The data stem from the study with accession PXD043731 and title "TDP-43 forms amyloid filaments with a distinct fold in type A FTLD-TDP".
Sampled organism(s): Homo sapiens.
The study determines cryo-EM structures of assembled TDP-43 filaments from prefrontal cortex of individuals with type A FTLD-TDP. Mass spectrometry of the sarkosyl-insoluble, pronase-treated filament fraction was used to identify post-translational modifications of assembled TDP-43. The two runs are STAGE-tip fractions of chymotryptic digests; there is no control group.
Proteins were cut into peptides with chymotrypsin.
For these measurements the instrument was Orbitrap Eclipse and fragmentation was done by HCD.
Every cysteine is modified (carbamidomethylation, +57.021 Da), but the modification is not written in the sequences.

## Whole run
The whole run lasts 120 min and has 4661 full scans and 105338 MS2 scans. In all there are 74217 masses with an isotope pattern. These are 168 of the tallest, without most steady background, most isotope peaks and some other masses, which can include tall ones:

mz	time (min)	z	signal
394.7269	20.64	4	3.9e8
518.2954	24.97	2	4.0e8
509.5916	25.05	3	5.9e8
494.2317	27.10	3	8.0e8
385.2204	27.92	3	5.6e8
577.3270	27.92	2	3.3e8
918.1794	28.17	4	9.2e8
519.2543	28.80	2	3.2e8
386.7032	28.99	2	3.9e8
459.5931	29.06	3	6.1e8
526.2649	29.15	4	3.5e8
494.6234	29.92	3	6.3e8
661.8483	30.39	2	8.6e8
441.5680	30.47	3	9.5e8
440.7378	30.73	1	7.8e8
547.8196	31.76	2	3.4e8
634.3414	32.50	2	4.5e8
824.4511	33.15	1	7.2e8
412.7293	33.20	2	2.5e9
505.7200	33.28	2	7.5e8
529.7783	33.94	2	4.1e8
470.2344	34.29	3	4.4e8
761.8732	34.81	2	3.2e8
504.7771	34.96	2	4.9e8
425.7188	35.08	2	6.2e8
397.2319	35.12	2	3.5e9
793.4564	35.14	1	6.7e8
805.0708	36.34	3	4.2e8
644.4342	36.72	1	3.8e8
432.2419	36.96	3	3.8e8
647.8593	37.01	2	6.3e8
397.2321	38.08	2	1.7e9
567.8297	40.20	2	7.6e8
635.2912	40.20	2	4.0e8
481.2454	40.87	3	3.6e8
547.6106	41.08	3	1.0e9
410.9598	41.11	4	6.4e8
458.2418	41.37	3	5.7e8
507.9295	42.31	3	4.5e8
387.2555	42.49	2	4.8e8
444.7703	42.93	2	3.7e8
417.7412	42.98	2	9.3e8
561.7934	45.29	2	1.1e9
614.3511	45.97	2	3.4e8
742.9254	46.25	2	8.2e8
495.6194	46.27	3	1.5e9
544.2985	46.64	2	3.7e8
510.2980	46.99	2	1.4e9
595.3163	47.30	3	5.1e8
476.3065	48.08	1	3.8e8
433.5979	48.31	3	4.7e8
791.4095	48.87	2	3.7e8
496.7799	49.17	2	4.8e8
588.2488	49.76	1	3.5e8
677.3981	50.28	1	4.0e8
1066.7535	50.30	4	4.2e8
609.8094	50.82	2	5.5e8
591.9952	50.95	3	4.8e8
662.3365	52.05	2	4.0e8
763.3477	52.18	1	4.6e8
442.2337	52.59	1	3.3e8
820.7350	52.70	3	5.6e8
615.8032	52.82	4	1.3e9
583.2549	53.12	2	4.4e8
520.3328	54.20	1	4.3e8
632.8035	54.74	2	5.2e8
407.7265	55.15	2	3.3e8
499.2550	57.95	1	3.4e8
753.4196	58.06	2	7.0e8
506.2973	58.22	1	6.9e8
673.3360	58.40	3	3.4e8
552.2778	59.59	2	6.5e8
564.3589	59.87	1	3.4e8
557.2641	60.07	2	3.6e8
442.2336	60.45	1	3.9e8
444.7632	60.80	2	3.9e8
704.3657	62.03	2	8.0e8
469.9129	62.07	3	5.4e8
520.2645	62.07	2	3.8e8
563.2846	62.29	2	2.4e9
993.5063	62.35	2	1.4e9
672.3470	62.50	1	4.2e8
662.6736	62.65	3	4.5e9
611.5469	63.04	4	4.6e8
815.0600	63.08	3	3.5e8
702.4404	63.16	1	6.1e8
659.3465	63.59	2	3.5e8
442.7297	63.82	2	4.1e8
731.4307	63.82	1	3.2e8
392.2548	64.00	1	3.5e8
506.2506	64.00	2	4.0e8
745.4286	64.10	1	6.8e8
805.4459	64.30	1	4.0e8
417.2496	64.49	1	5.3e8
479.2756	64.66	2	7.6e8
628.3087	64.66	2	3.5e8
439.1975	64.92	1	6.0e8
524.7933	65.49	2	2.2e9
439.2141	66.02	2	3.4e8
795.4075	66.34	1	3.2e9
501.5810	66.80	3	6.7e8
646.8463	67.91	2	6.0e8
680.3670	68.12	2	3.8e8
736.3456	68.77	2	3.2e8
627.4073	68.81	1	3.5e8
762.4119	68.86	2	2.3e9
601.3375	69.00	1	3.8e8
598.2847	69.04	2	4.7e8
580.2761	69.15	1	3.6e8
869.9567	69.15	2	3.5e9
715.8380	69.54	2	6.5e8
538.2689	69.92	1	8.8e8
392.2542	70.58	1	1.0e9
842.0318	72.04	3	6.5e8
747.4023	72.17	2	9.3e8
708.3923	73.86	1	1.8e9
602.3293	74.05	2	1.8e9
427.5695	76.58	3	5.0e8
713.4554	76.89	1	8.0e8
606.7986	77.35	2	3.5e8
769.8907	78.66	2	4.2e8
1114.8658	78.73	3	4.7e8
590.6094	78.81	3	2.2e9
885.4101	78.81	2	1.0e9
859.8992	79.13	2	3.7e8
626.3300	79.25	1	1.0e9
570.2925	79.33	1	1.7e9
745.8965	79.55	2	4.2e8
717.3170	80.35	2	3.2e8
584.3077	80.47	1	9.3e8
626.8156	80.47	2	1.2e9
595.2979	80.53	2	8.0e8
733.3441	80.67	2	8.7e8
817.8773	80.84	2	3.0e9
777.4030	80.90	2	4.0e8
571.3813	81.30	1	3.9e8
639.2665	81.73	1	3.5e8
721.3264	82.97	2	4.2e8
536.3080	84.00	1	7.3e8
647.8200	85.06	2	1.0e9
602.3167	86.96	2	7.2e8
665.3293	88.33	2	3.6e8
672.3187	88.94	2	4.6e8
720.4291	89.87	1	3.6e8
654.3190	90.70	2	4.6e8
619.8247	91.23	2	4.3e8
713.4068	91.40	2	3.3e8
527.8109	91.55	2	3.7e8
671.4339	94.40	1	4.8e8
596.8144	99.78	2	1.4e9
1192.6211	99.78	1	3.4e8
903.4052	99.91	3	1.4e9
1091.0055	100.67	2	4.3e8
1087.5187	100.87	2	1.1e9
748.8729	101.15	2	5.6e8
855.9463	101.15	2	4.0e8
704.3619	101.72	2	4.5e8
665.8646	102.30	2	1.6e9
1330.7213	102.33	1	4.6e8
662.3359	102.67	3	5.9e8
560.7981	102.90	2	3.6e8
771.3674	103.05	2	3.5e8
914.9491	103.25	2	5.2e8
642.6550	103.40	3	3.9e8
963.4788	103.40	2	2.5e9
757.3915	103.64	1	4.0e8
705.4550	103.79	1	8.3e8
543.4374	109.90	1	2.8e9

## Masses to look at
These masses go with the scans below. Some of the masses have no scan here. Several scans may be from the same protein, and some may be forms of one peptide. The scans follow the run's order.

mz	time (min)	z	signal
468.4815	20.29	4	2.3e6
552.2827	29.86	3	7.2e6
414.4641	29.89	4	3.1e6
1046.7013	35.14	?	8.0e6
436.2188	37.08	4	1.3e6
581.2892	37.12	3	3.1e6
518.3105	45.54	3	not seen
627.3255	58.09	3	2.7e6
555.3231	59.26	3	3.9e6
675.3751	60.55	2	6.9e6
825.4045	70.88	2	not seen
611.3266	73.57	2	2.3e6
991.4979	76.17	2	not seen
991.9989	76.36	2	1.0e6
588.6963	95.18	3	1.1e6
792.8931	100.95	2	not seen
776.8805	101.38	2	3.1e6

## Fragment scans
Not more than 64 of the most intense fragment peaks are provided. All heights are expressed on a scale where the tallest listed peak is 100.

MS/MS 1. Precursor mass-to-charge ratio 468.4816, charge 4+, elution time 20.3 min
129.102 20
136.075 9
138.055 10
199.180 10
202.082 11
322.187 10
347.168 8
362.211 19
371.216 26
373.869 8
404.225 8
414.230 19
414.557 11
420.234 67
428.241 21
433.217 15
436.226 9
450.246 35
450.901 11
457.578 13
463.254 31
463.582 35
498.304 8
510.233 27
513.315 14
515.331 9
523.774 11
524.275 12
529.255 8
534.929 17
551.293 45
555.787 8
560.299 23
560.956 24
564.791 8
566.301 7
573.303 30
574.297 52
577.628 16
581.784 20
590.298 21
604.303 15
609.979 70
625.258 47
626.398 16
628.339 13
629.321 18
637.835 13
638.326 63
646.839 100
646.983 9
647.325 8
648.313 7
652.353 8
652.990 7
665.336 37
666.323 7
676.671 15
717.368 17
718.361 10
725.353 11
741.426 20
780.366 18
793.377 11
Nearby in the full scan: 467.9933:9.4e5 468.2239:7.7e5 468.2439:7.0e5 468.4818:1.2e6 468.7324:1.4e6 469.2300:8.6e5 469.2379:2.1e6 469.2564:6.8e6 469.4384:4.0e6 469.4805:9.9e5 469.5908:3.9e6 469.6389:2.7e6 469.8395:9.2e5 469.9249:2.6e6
Peptide matches:
#1 TTRPKRDYEVDGRDY (high)
From: Disks large homolog 2 (DLG2, Q15700) (or a close relative)
Ions assigned: [(136.075, "immonium Y"), (362.211, "b_6-NH3(2+)"), (428.241, "b_7(2+)"), (510.233, "y_4"), (574.297, "b_9(2+)"), (625.258, "y_5")]

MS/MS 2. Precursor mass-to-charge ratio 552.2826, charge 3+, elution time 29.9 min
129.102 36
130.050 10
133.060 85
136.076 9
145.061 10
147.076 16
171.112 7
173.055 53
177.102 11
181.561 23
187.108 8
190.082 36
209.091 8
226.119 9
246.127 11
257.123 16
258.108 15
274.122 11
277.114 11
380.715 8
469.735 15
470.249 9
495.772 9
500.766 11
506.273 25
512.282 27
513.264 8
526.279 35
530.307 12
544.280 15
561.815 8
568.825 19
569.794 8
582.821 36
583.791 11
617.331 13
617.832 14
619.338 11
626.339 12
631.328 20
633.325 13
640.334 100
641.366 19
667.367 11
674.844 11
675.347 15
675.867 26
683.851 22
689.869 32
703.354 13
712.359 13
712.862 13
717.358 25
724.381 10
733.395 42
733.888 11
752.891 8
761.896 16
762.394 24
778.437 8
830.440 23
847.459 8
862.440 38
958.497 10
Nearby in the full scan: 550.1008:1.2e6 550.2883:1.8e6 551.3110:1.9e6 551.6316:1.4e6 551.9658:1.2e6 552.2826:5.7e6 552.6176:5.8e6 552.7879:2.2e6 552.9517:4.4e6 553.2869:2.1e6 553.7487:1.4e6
Peptide matches:
#1 VAERGKHCILDVSGN (very high)
From: Disks large homolog 2 (DLG2, Q15700) (or a close relative)
Ions assigned: [(133.060, "y_1"), (145.061, "internal-SG"), (171.112, "b_2"), (173.055, "y_2-NH3"), (187.108, "internal-VS"), (190.082, "y_2"), (246.127, "internal-CI-CO"), (274.122, "internal-CI"), (277.114, "y_3"), (380.715, "b_7-H2O(2+)"), (469.735, "b_8(2+)"), (526.279, "b_9(2+)"), (582.821, "b_10(2+)"), (631.328, "b_11-H2O(2+)"), (640.334, "b_11(2+)"), (641.366, "b_6"), (689.869, "b_12(2+)"), (724.381, "b_13-H2O(2+)"), (752.891, "b_14-H2O(2+)"), (761.896, "b_14(2+)"), (762.394, "b_14(2+) iso1"), (778.437, "b_7")]

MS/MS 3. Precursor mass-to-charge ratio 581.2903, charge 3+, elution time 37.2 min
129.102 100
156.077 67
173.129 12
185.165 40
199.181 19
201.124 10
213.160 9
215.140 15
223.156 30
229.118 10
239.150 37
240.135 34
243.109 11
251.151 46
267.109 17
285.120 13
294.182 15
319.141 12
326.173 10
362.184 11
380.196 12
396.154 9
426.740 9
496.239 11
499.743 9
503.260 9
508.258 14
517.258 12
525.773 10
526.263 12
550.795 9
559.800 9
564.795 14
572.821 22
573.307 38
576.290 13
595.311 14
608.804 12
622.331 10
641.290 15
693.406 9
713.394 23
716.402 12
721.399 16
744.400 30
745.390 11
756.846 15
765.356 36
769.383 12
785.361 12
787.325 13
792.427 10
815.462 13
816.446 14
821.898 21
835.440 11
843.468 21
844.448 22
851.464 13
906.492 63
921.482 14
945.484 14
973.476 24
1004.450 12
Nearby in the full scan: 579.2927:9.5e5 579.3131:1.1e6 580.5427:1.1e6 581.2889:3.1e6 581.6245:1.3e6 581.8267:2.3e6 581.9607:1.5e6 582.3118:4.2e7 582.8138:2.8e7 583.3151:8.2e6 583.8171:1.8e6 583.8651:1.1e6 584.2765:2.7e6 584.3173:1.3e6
Peptide matches:
#1 VISREQMEKDIQEH (very high)
From: Disks large homolog 2 (DLG2, Q15700)
Ions assigned: [(156.077, "y_1"), (185.165, "a_2"), (213.160, "b_2"), (267.109, "y_2-H2O"), (285.120, "y_2"), (396.154, "y_3-NH3"), (526.263, "y_4"), (608.804, "b_10(2+)"), (641.290, "y_5"), (713.394, "b_6"), (756.846, "y_12-NH3(2+)"), (765.356, "y_12(2+)"), (769.383, "y_6"), (821.898, "y_13(2+)"), (945.484, "a_8"), (973.476, "b_8")]

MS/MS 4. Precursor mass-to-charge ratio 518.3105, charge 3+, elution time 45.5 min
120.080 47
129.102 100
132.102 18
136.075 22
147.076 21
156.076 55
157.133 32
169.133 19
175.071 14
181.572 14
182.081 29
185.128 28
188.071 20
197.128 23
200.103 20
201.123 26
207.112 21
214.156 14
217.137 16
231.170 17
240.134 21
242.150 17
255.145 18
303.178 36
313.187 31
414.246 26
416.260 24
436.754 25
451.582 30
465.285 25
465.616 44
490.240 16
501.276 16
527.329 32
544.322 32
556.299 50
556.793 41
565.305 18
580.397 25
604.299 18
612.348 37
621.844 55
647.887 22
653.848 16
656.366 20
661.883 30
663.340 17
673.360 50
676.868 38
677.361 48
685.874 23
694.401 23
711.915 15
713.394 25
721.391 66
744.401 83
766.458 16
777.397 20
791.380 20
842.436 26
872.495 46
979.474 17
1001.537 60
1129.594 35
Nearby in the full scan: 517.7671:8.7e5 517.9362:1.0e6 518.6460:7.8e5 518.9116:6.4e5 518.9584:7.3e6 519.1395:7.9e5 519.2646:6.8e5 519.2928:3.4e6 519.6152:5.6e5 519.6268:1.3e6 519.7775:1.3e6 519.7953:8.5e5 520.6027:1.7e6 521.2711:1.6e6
Peptide matches:
#1 RAVSLEGEPRKVVL (high)
From: Disks large homolog 2 (DLG2, Q15700)
Ions assigned: [(132.102, "y_1"), (231.170, "y_2"), (414.246, "b_4"), (527.329, "b_5"), (612.348, "b_11(2+)"), (656.366, "b_6"), (661.883, "b_12(2+)"), (713.394, "b_7"), (842.436, "b_8")]

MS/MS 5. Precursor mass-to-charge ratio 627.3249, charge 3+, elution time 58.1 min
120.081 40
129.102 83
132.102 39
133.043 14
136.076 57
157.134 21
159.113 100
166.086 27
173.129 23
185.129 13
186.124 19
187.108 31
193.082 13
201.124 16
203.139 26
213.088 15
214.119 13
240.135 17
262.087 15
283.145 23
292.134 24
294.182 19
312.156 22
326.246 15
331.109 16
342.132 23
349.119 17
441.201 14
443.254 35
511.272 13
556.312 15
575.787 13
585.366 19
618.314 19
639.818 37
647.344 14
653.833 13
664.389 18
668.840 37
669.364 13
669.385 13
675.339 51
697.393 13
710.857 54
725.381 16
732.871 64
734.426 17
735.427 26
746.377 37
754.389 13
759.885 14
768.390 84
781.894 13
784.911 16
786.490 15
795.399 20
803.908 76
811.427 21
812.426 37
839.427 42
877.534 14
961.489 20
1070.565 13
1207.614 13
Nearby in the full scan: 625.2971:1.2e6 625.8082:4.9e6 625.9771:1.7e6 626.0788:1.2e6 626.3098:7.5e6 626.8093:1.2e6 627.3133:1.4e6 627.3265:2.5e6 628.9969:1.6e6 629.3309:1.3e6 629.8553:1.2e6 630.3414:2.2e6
Peptide matches:
#1 SVNGIDLRGASHEQAAAAL (very high)
From: Disks large homolog 2 (DLG2, Q15700)
Ions assigned: [(132.102, "y_1"), (159.113, "a_2"), (185.129, "y_2-H2O"), (187.108, "b_2"), (203.139, "y_2"), (214.119, "internal-AAA"), (283.145, "b_3-H2O"), (668.840, "b_13(2+)"), (732.871, "b_14(2+)"), (759.885, "b_15-NH3(2+)"), (768.390, "b_15(2+)"), (781.894, "y_16-NH3(2+)"), (795.399, "b_16-NH3(2+)"), (803.908, "b_16(2+)"), (839.427, "b_17(2+)"), (1070.565, "b_11"), (1207.614, "b_12")]

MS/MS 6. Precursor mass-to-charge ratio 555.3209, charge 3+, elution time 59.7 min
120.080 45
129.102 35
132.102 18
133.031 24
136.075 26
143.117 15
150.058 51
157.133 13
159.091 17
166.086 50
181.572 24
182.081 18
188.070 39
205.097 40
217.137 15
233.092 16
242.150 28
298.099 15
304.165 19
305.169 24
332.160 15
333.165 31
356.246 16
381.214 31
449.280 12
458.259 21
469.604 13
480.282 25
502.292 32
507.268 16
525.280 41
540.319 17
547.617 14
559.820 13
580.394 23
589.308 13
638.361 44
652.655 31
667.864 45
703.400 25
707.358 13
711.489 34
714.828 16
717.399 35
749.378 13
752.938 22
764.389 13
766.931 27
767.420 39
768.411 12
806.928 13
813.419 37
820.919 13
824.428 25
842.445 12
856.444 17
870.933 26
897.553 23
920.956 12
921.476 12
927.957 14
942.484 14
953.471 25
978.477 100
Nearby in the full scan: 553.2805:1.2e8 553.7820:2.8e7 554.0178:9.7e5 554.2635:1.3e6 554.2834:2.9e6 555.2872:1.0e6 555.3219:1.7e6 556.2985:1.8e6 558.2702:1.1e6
Against scan 4, this peptide measures about 111.03 Da heavier. The peaks in common include that scan's y_1. Moved by the same mass, divided by the ion's charge: that scan's b_4 to 525.280 (b_5 here), b_5 to 638.361 (b_6 here), b_7 to 824.428 (b_8 here), b_8 to 953.471 (b_9 here), b_11(2+) to 667.864 (b_12(2+) here).
Peptide matches:
#1 (pyro)-QRAVSLEGEPRKVVL (very high)
From: Disks large homolog 2 (DLG2, Q15700)
Ions assigned: [(132.102, "y_1"), (356.246, "y_6(2+)"), (449.280, "y_8(2+)"), (507.268, "b_5-H2O"), (525.280, "b_5"), (580.394, "internal-PRKVV"), (638.361, "b_6"), (667.864, "b_12(2+)"), (711.489, "y_6"), (717.399, "b_13(2+)"), (766.931, "b_14(2+)"), (824.428, "b_8"), (897.553, "y_8"), (953.471, "b_9")]

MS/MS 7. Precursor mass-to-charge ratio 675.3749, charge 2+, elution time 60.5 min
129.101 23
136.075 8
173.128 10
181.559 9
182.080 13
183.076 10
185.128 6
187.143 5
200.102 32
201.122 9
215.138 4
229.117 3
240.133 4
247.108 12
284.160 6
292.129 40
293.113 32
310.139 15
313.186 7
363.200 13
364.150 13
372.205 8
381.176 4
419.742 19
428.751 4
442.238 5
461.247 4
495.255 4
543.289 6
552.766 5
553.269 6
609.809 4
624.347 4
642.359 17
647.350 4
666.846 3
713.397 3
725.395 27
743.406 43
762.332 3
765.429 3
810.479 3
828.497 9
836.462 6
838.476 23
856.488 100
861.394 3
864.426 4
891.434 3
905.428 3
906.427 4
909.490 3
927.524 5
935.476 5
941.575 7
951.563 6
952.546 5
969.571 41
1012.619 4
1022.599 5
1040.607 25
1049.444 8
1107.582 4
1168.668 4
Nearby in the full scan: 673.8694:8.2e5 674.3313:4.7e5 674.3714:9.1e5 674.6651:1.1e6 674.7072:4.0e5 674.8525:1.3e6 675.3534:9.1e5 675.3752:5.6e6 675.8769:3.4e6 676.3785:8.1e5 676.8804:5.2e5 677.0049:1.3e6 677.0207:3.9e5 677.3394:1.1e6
Peptide matches:
#1 KGAGQTVTIIAQY (very high)
From: Disks large homolog 2 (DLG2, Q15700)
Ions assigned: [(136.075, "immonium Y"), (173.128, "internal-TV-CO"), (182.080, "y_1"), (185.128, "internal-IA"), (187.143, "internal-TI-CO"), (200.102, "internal-AQ"), (201.122, "internal-TV"), (215.138, "internal-TI"), (240.133, "b_3-NH3"), (292.129, "y_2-H2O"), (293.113, "y_2-NH3"), (310.139, "y_2"), (313.186, "internal-IAQ"), (363.200, "b_8-H2O(2+)"), (364.150, "y_3-NH3"), (372.205, "b_8(2+)"), (381.176, "y_3"), (419.742, "b_9-H2O(2+)"), (428.751, "b_9(2+)"), (442.238, "b_5"), (543.289, "b_6"), (624.347, "b_7-H2O"), (642.359, "b_7"), (725.395, "b_8-H2O"), (743.406, "b_8"), (828.497, "a_9"), (838.476, "b_9-H2O"), (856.488, "b_9"), (941.575, "a_10"), (951.563, "b_10-H2O"), (952.546, "b_10-NH3"), (969.571, "b_10"), (1012.619, "a_11"), (1022.599, "b_11-H2O"), (1040.607, "b_11"), (1168.668, "b_12")]

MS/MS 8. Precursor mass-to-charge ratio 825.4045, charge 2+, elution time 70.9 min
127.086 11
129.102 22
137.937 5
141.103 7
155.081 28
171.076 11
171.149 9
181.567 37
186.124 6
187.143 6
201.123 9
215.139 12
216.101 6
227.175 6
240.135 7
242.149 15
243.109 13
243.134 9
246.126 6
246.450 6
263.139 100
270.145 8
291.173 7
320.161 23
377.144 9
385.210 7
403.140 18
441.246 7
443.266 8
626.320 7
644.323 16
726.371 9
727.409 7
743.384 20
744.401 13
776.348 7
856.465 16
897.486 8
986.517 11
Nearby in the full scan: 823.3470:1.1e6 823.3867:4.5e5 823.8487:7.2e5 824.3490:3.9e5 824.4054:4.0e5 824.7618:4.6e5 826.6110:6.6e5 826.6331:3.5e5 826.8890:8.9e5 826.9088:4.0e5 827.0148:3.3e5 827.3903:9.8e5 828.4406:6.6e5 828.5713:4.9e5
Peptide matches:
#1 NQCKLVIEEQSGPF as its M+1 isotope (very high)
From: Disks large homolog 2 (DLG2, Q15700)
Ions assigned: [(127.086, "internal-GP-CO"), (155.081, "internal-GP"), (215.139, "internal-IE-CO"), (243.109, "b_2"), (243.134, "internal-IE"), (263.139, "y_2"), (320.161, "y_3"), (403.140, "b_3"), (644.323, "b_5"), (726.371, "b_6-NH3"), (743.384, "b_6"), (856.465, "b_7")]

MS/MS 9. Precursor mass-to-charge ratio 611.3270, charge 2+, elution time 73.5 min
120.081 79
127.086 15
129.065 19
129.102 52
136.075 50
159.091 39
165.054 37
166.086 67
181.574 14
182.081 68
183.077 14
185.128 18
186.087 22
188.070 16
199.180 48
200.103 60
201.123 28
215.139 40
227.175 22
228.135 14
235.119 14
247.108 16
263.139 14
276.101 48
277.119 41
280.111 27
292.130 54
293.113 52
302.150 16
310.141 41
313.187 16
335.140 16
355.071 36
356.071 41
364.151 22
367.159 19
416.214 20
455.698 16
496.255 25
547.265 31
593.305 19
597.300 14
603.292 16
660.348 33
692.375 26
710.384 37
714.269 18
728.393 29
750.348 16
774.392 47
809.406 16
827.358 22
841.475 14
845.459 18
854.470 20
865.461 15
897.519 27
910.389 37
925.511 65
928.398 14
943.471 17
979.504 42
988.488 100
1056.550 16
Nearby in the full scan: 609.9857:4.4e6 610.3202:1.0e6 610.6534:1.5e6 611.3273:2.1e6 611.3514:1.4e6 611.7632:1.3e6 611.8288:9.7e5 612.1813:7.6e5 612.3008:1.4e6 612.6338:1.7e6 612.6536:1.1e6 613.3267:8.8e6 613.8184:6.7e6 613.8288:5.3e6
Relative to scan 7, this peptide measures about 128.10 Da lighter. The peaks in common include scan 7's y_1 and y_2. Shifted by that mass: scan 7's b_9 to 728.393 (b_8 here), b_10 to 841.475 (b_9 here).
Peptide matches:
#1 GAGQTVTIIAQY (very high)
From: Disks large homolog 2 (DLG2, Q15700)
Ions assigned: [(129.065, "b_2"), (136.075, "immonium Y"), (182.081, "y_1"), (186.087, "b_3"), (292.130, "y_2-H2O"), (293.113, "y_2-NH3"), (310.141, "y_2"), (364.151, "y_3-NH3"), (496.255, "b_6-H2O"), (597.300, "b_7-H2O"), (710.384, "b_8-H2O"), (728.393, "b_8"), (841.475, "b_9")]

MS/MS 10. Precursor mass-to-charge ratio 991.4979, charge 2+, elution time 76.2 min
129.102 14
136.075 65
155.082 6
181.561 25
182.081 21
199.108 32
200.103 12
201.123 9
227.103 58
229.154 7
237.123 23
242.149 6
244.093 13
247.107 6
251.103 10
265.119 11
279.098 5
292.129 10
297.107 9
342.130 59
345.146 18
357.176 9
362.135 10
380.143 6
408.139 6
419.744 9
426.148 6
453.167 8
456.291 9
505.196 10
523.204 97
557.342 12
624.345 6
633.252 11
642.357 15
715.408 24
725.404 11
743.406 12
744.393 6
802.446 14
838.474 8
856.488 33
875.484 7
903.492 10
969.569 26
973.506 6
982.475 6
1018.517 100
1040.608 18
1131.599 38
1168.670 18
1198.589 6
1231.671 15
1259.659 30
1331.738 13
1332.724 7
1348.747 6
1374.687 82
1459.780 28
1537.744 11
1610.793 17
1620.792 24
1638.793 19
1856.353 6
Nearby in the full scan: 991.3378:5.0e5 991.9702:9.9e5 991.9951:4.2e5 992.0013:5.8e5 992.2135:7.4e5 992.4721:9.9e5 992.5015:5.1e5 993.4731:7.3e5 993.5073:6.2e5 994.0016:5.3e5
Against scan 7, the neutral mass is about 632.25 Da heavier. Shared peaks include scan 7's b_7, b_8, b_9, b_10, b_11, b_12 and y_1.
Peptide matches:
#1 KGAGQTVTIIAQYQPEDY (very high)
From: Disks large homolog 2 (DLG2, Q15700)
Ions assigned: [(136.075, "immonium Y"), (182.081, "y_1"), (279.098, "y_2-H2O"), (297.107, "y_2"), (342.130, "internal-PED"), (408.139, "y_3-H2O"), (419.744, "b_9-H2O(2+)"), (426.148, "y_3"), (505.196, "y_4-H2O"), (523.204, "y_4"), (624.345, "b_7-H2O"), (633.252, "y_5-H2O"), (642.357, "b_7"), (715.408, "a_8"), (725.404, "b_8-H2O"), (743.406, "b_8"), (838.474, "b_9-H2O"), (856.488, "b_9"), (969.569, "b_10"), (1040.608, "b_11"), (1168.670, "b_12"), (1331.738, "b_13"), (1459.780, "b_14")]

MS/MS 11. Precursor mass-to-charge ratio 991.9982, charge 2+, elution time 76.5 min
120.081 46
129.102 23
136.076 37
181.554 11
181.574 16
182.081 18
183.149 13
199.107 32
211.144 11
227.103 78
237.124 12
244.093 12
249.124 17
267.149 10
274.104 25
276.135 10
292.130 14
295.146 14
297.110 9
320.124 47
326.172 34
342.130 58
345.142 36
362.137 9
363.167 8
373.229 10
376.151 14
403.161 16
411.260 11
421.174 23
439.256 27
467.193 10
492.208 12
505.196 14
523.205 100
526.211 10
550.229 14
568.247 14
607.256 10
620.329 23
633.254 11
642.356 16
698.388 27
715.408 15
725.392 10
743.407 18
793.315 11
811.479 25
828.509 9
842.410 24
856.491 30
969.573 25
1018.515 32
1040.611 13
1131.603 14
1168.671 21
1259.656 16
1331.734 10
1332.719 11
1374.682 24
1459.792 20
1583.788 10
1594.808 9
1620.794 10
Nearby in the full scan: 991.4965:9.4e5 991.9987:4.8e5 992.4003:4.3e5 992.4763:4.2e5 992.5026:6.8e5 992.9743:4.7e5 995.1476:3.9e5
Peptide matches:
#1 KGAGQTVTIIAQYQPEDY as its M+1 isotope (very high)
From: Disks large homolog 2 (DLG2, Q15700)
Ions assigned: [(136.076, "immonium Y"), (182.081, "y_1"), (297.110, "y_2"), (342.130, "internal-PED"), (363.167, "internal-AQY"), (505.196, "y_4-H2O"), (523.205, "y_4"), (633.254, "y_5-H2O"), (642.356, "b_7"), (715.408, "a_8"), (725.392, "b_8-H2O"), (743.407, "b_8"), (856.491, "b_9"), (969.573, "b_10"), (1040.611, "b_11"), (1168.671, "b_12"), (1331.734, "b_13"), (1459.792, "b_14")]

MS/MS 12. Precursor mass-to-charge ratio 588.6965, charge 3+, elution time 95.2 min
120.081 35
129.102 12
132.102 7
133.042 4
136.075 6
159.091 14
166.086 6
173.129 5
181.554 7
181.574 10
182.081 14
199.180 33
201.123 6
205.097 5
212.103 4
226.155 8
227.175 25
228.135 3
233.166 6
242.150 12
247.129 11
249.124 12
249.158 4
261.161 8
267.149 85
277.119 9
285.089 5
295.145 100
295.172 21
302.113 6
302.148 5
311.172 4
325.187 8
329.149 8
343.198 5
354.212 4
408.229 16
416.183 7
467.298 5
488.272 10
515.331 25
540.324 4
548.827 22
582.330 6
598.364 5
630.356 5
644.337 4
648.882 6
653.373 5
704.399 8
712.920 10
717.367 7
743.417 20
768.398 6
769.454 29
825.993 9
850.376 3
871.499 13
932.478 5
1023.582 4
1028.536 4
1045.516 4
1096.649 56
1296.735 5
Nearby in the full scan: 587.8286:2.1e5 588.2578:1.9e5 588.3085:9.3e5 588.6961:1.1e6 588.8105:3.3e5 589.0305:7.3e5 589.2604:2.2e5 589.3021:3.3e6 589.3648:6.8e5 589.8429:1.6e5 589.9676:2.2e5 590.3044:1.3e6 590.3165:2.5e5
Peptide matches:
#1 ILLQTVPKQIDIRNL (very high)
From: Proton-coupled zinc antiporter SLC30A1 (SLC30A1, Q9Y6M5)
Ions assigned: [(132.102, "y_1"), (199.180, "a_2"), (227.175, "b_2"), (228.135, "y_2-H2O"), (325.187, "internal-LQT-H2O"), (343.198, "internal-LQT"), (354.212, "internal-PKQ"), (467.298, "internal-PKQI"), (515.331, "y_4"), (548.827, "y_9(2+)"), (598.364, "y_10(2+)"), (630.356, "y_5"), (648.882, "y_11(2+)"), (704.399, "y_12-NH3(2+)"), (712.920, "y_12(2+)"), (769.454, "y_13(2+)"), (825.993, "y_14(2+)"), (871.499, "y_7"), (1096.649, "y_9")]

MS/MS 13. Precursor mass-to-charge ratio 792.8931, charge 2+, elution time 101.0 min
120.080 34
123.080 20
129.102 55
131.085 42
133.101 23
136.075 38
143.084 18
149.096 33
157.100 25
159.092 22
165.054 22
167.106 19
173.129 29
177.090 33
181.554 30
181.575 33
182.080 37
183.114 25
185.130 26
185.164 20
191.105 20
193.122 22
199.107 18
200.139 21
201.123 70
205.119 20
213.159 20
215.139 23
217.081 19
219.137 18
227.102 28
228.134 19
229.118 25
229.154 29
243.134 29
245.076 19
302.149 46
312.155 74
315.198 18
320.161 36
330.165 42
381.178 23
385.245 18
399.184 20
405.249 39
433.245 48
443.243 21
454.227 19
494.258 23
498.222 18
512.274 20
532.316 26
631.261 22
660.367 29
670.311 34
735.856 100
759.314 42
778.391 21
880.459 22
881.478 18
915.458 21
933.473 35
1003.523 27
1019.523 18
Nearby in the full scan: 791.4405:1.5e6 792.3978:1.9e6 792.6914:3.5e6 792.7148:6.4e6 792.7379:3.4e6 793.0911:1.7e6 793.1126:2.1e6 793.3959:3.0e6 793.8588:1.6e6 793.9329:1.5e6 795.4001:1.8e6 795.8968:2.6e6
Peptide matches:
#1 FTAIVQGDTLEDIY (high)
From: Disks large homolog 2 (DLG2, Q15700) (or a close relative)
Ions assigned: [(120.080, "immonium F"), (136.075, "immonium Y"), (182.080, "y_1"), (302.149, "b_3-H2O"), (320.161, "b_3"), (405.249, "a_4"), (433.245, "b_4"), (532.316, "b_5"), (660.367, "b_6"), (915.458, "b_9-H2O"), (933.473, "b_9")]

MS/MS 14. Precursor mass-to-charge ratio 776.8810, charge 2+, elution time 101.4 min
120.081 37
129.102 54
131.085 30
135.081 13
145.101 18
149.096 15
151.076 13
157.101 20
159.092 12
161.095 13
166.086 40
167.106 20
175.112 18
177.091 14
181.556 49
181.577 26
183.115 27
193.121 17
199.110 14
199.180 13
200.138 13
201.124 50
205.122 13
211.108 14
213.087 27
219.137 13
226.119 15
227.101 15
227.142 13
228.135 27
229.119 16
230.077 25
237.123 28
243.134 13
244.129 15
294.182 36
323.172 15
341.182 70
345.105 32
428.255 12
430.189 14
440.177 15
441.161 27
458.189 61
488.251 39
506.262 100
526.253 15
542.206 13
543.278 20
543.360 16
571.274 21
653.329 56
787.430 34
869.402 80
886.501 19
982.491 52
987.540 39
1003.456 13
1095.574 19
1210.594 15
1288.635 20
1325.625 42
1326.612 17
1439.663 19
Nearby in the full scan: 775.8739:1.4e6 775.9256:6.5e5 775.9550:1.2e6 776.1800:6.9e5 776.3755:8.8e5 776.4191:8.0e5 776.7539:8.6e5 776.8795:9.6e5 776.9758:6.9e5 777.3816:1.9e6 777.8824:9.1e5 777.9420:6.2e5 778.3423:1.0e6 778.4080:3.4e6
Peptide matches:
#1 INDDLISEFPDKF (very high)
From: Disks large homolog 2 (DLG2, Q15700) (or a close relative)
Ions assigned: [(120.081, "immonium F"), (166.086, "y_1"), (183.115, "internal-IS-H2O"), (200.138, "a_2"), (201.124, "internal-IS"), (211.108, "b_2-NH3"), (213.087, "internal-PD"), (228.135, "b_2"), (229.119, "internal-DL"), (230.077, "internal-ND"), (244.129, "internal-DK"), (294.182, "y_2"), (341.182, "internal-PDK"), (345.105, "internal-NDD"), (440.177, "b_4-H2O"), (441.161, "b_4-NH3"), (458.189, "b_4"), (488.251, "y_4-H2O"), (506.262, "y_4"), (543.278, "a_5"), (571.274, "b_5"), (653.329, "y_5"), (869.402, "y_7"), (982.491, "y_8"), (1095.574, "y_9"), (1210.594, "y_10"), (1325.625, "y_11"), (1439.663, "y_12")]

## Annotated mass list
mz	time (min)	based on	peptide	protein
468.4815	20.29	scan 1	TTRPKRDYEVDGRDY	DLG2 (or a close relative)
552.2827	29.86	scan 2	VAERGKHCILDVSGN	DLG2 (or a close relative)
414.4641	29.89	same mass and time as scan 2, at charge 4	VAERGKHCILDVSGN	DLG2 (or a close relative)
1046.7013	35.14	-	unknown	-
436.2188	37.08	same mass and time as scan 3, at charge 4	VISREQMEKDIQEH	DLG2
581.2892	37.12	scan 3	VISREQMEKDIQEH	DLG2
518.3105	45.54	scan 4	RAVSLEGEPRKVVL	DLG2
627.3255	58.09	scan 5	SVNGIDLRGASHEQAAAAL	DLG2
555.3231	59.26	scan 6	(pyro)-QRAVSLEGEPRKVVL	DLG2
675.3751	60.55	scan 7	KGAGQTVTIIAQY	DLG2
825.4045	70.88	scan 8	NQCKLVIEEQSGPF as its M+1 isotope	DLG2
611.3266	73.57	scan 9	GAGQTVTIIAQY	DLG2
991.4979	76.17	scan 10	KGAGQTVTIIAQYQPEDY	DLG2
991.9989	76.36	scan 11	KGAGQTVTIIAQYQPEDY as its M+1 isotope	DLG2
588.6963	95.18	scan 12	ILLQTVPKQIDIRNL	SLC30A1
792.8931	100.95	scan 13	FTAIVQGDTLEDIY	DLG2 (or a close relative)
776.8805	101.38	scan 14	INDDLISEFPDKF	DLG2 (or a close relative)

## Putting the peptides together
- Scans 1, 2, 3, 4, 5, 6, 7, 8, 9, 10, 11, 13 and 14: 12 peptides of Disks large homolog 2 (DLG2, Q15700). These scans cover residues 410-424, 469-505, 693-705, 712-726, 729-742, 765-779 and 834-861 of its 870 residues. 4 of the peptides could also come from a close relative.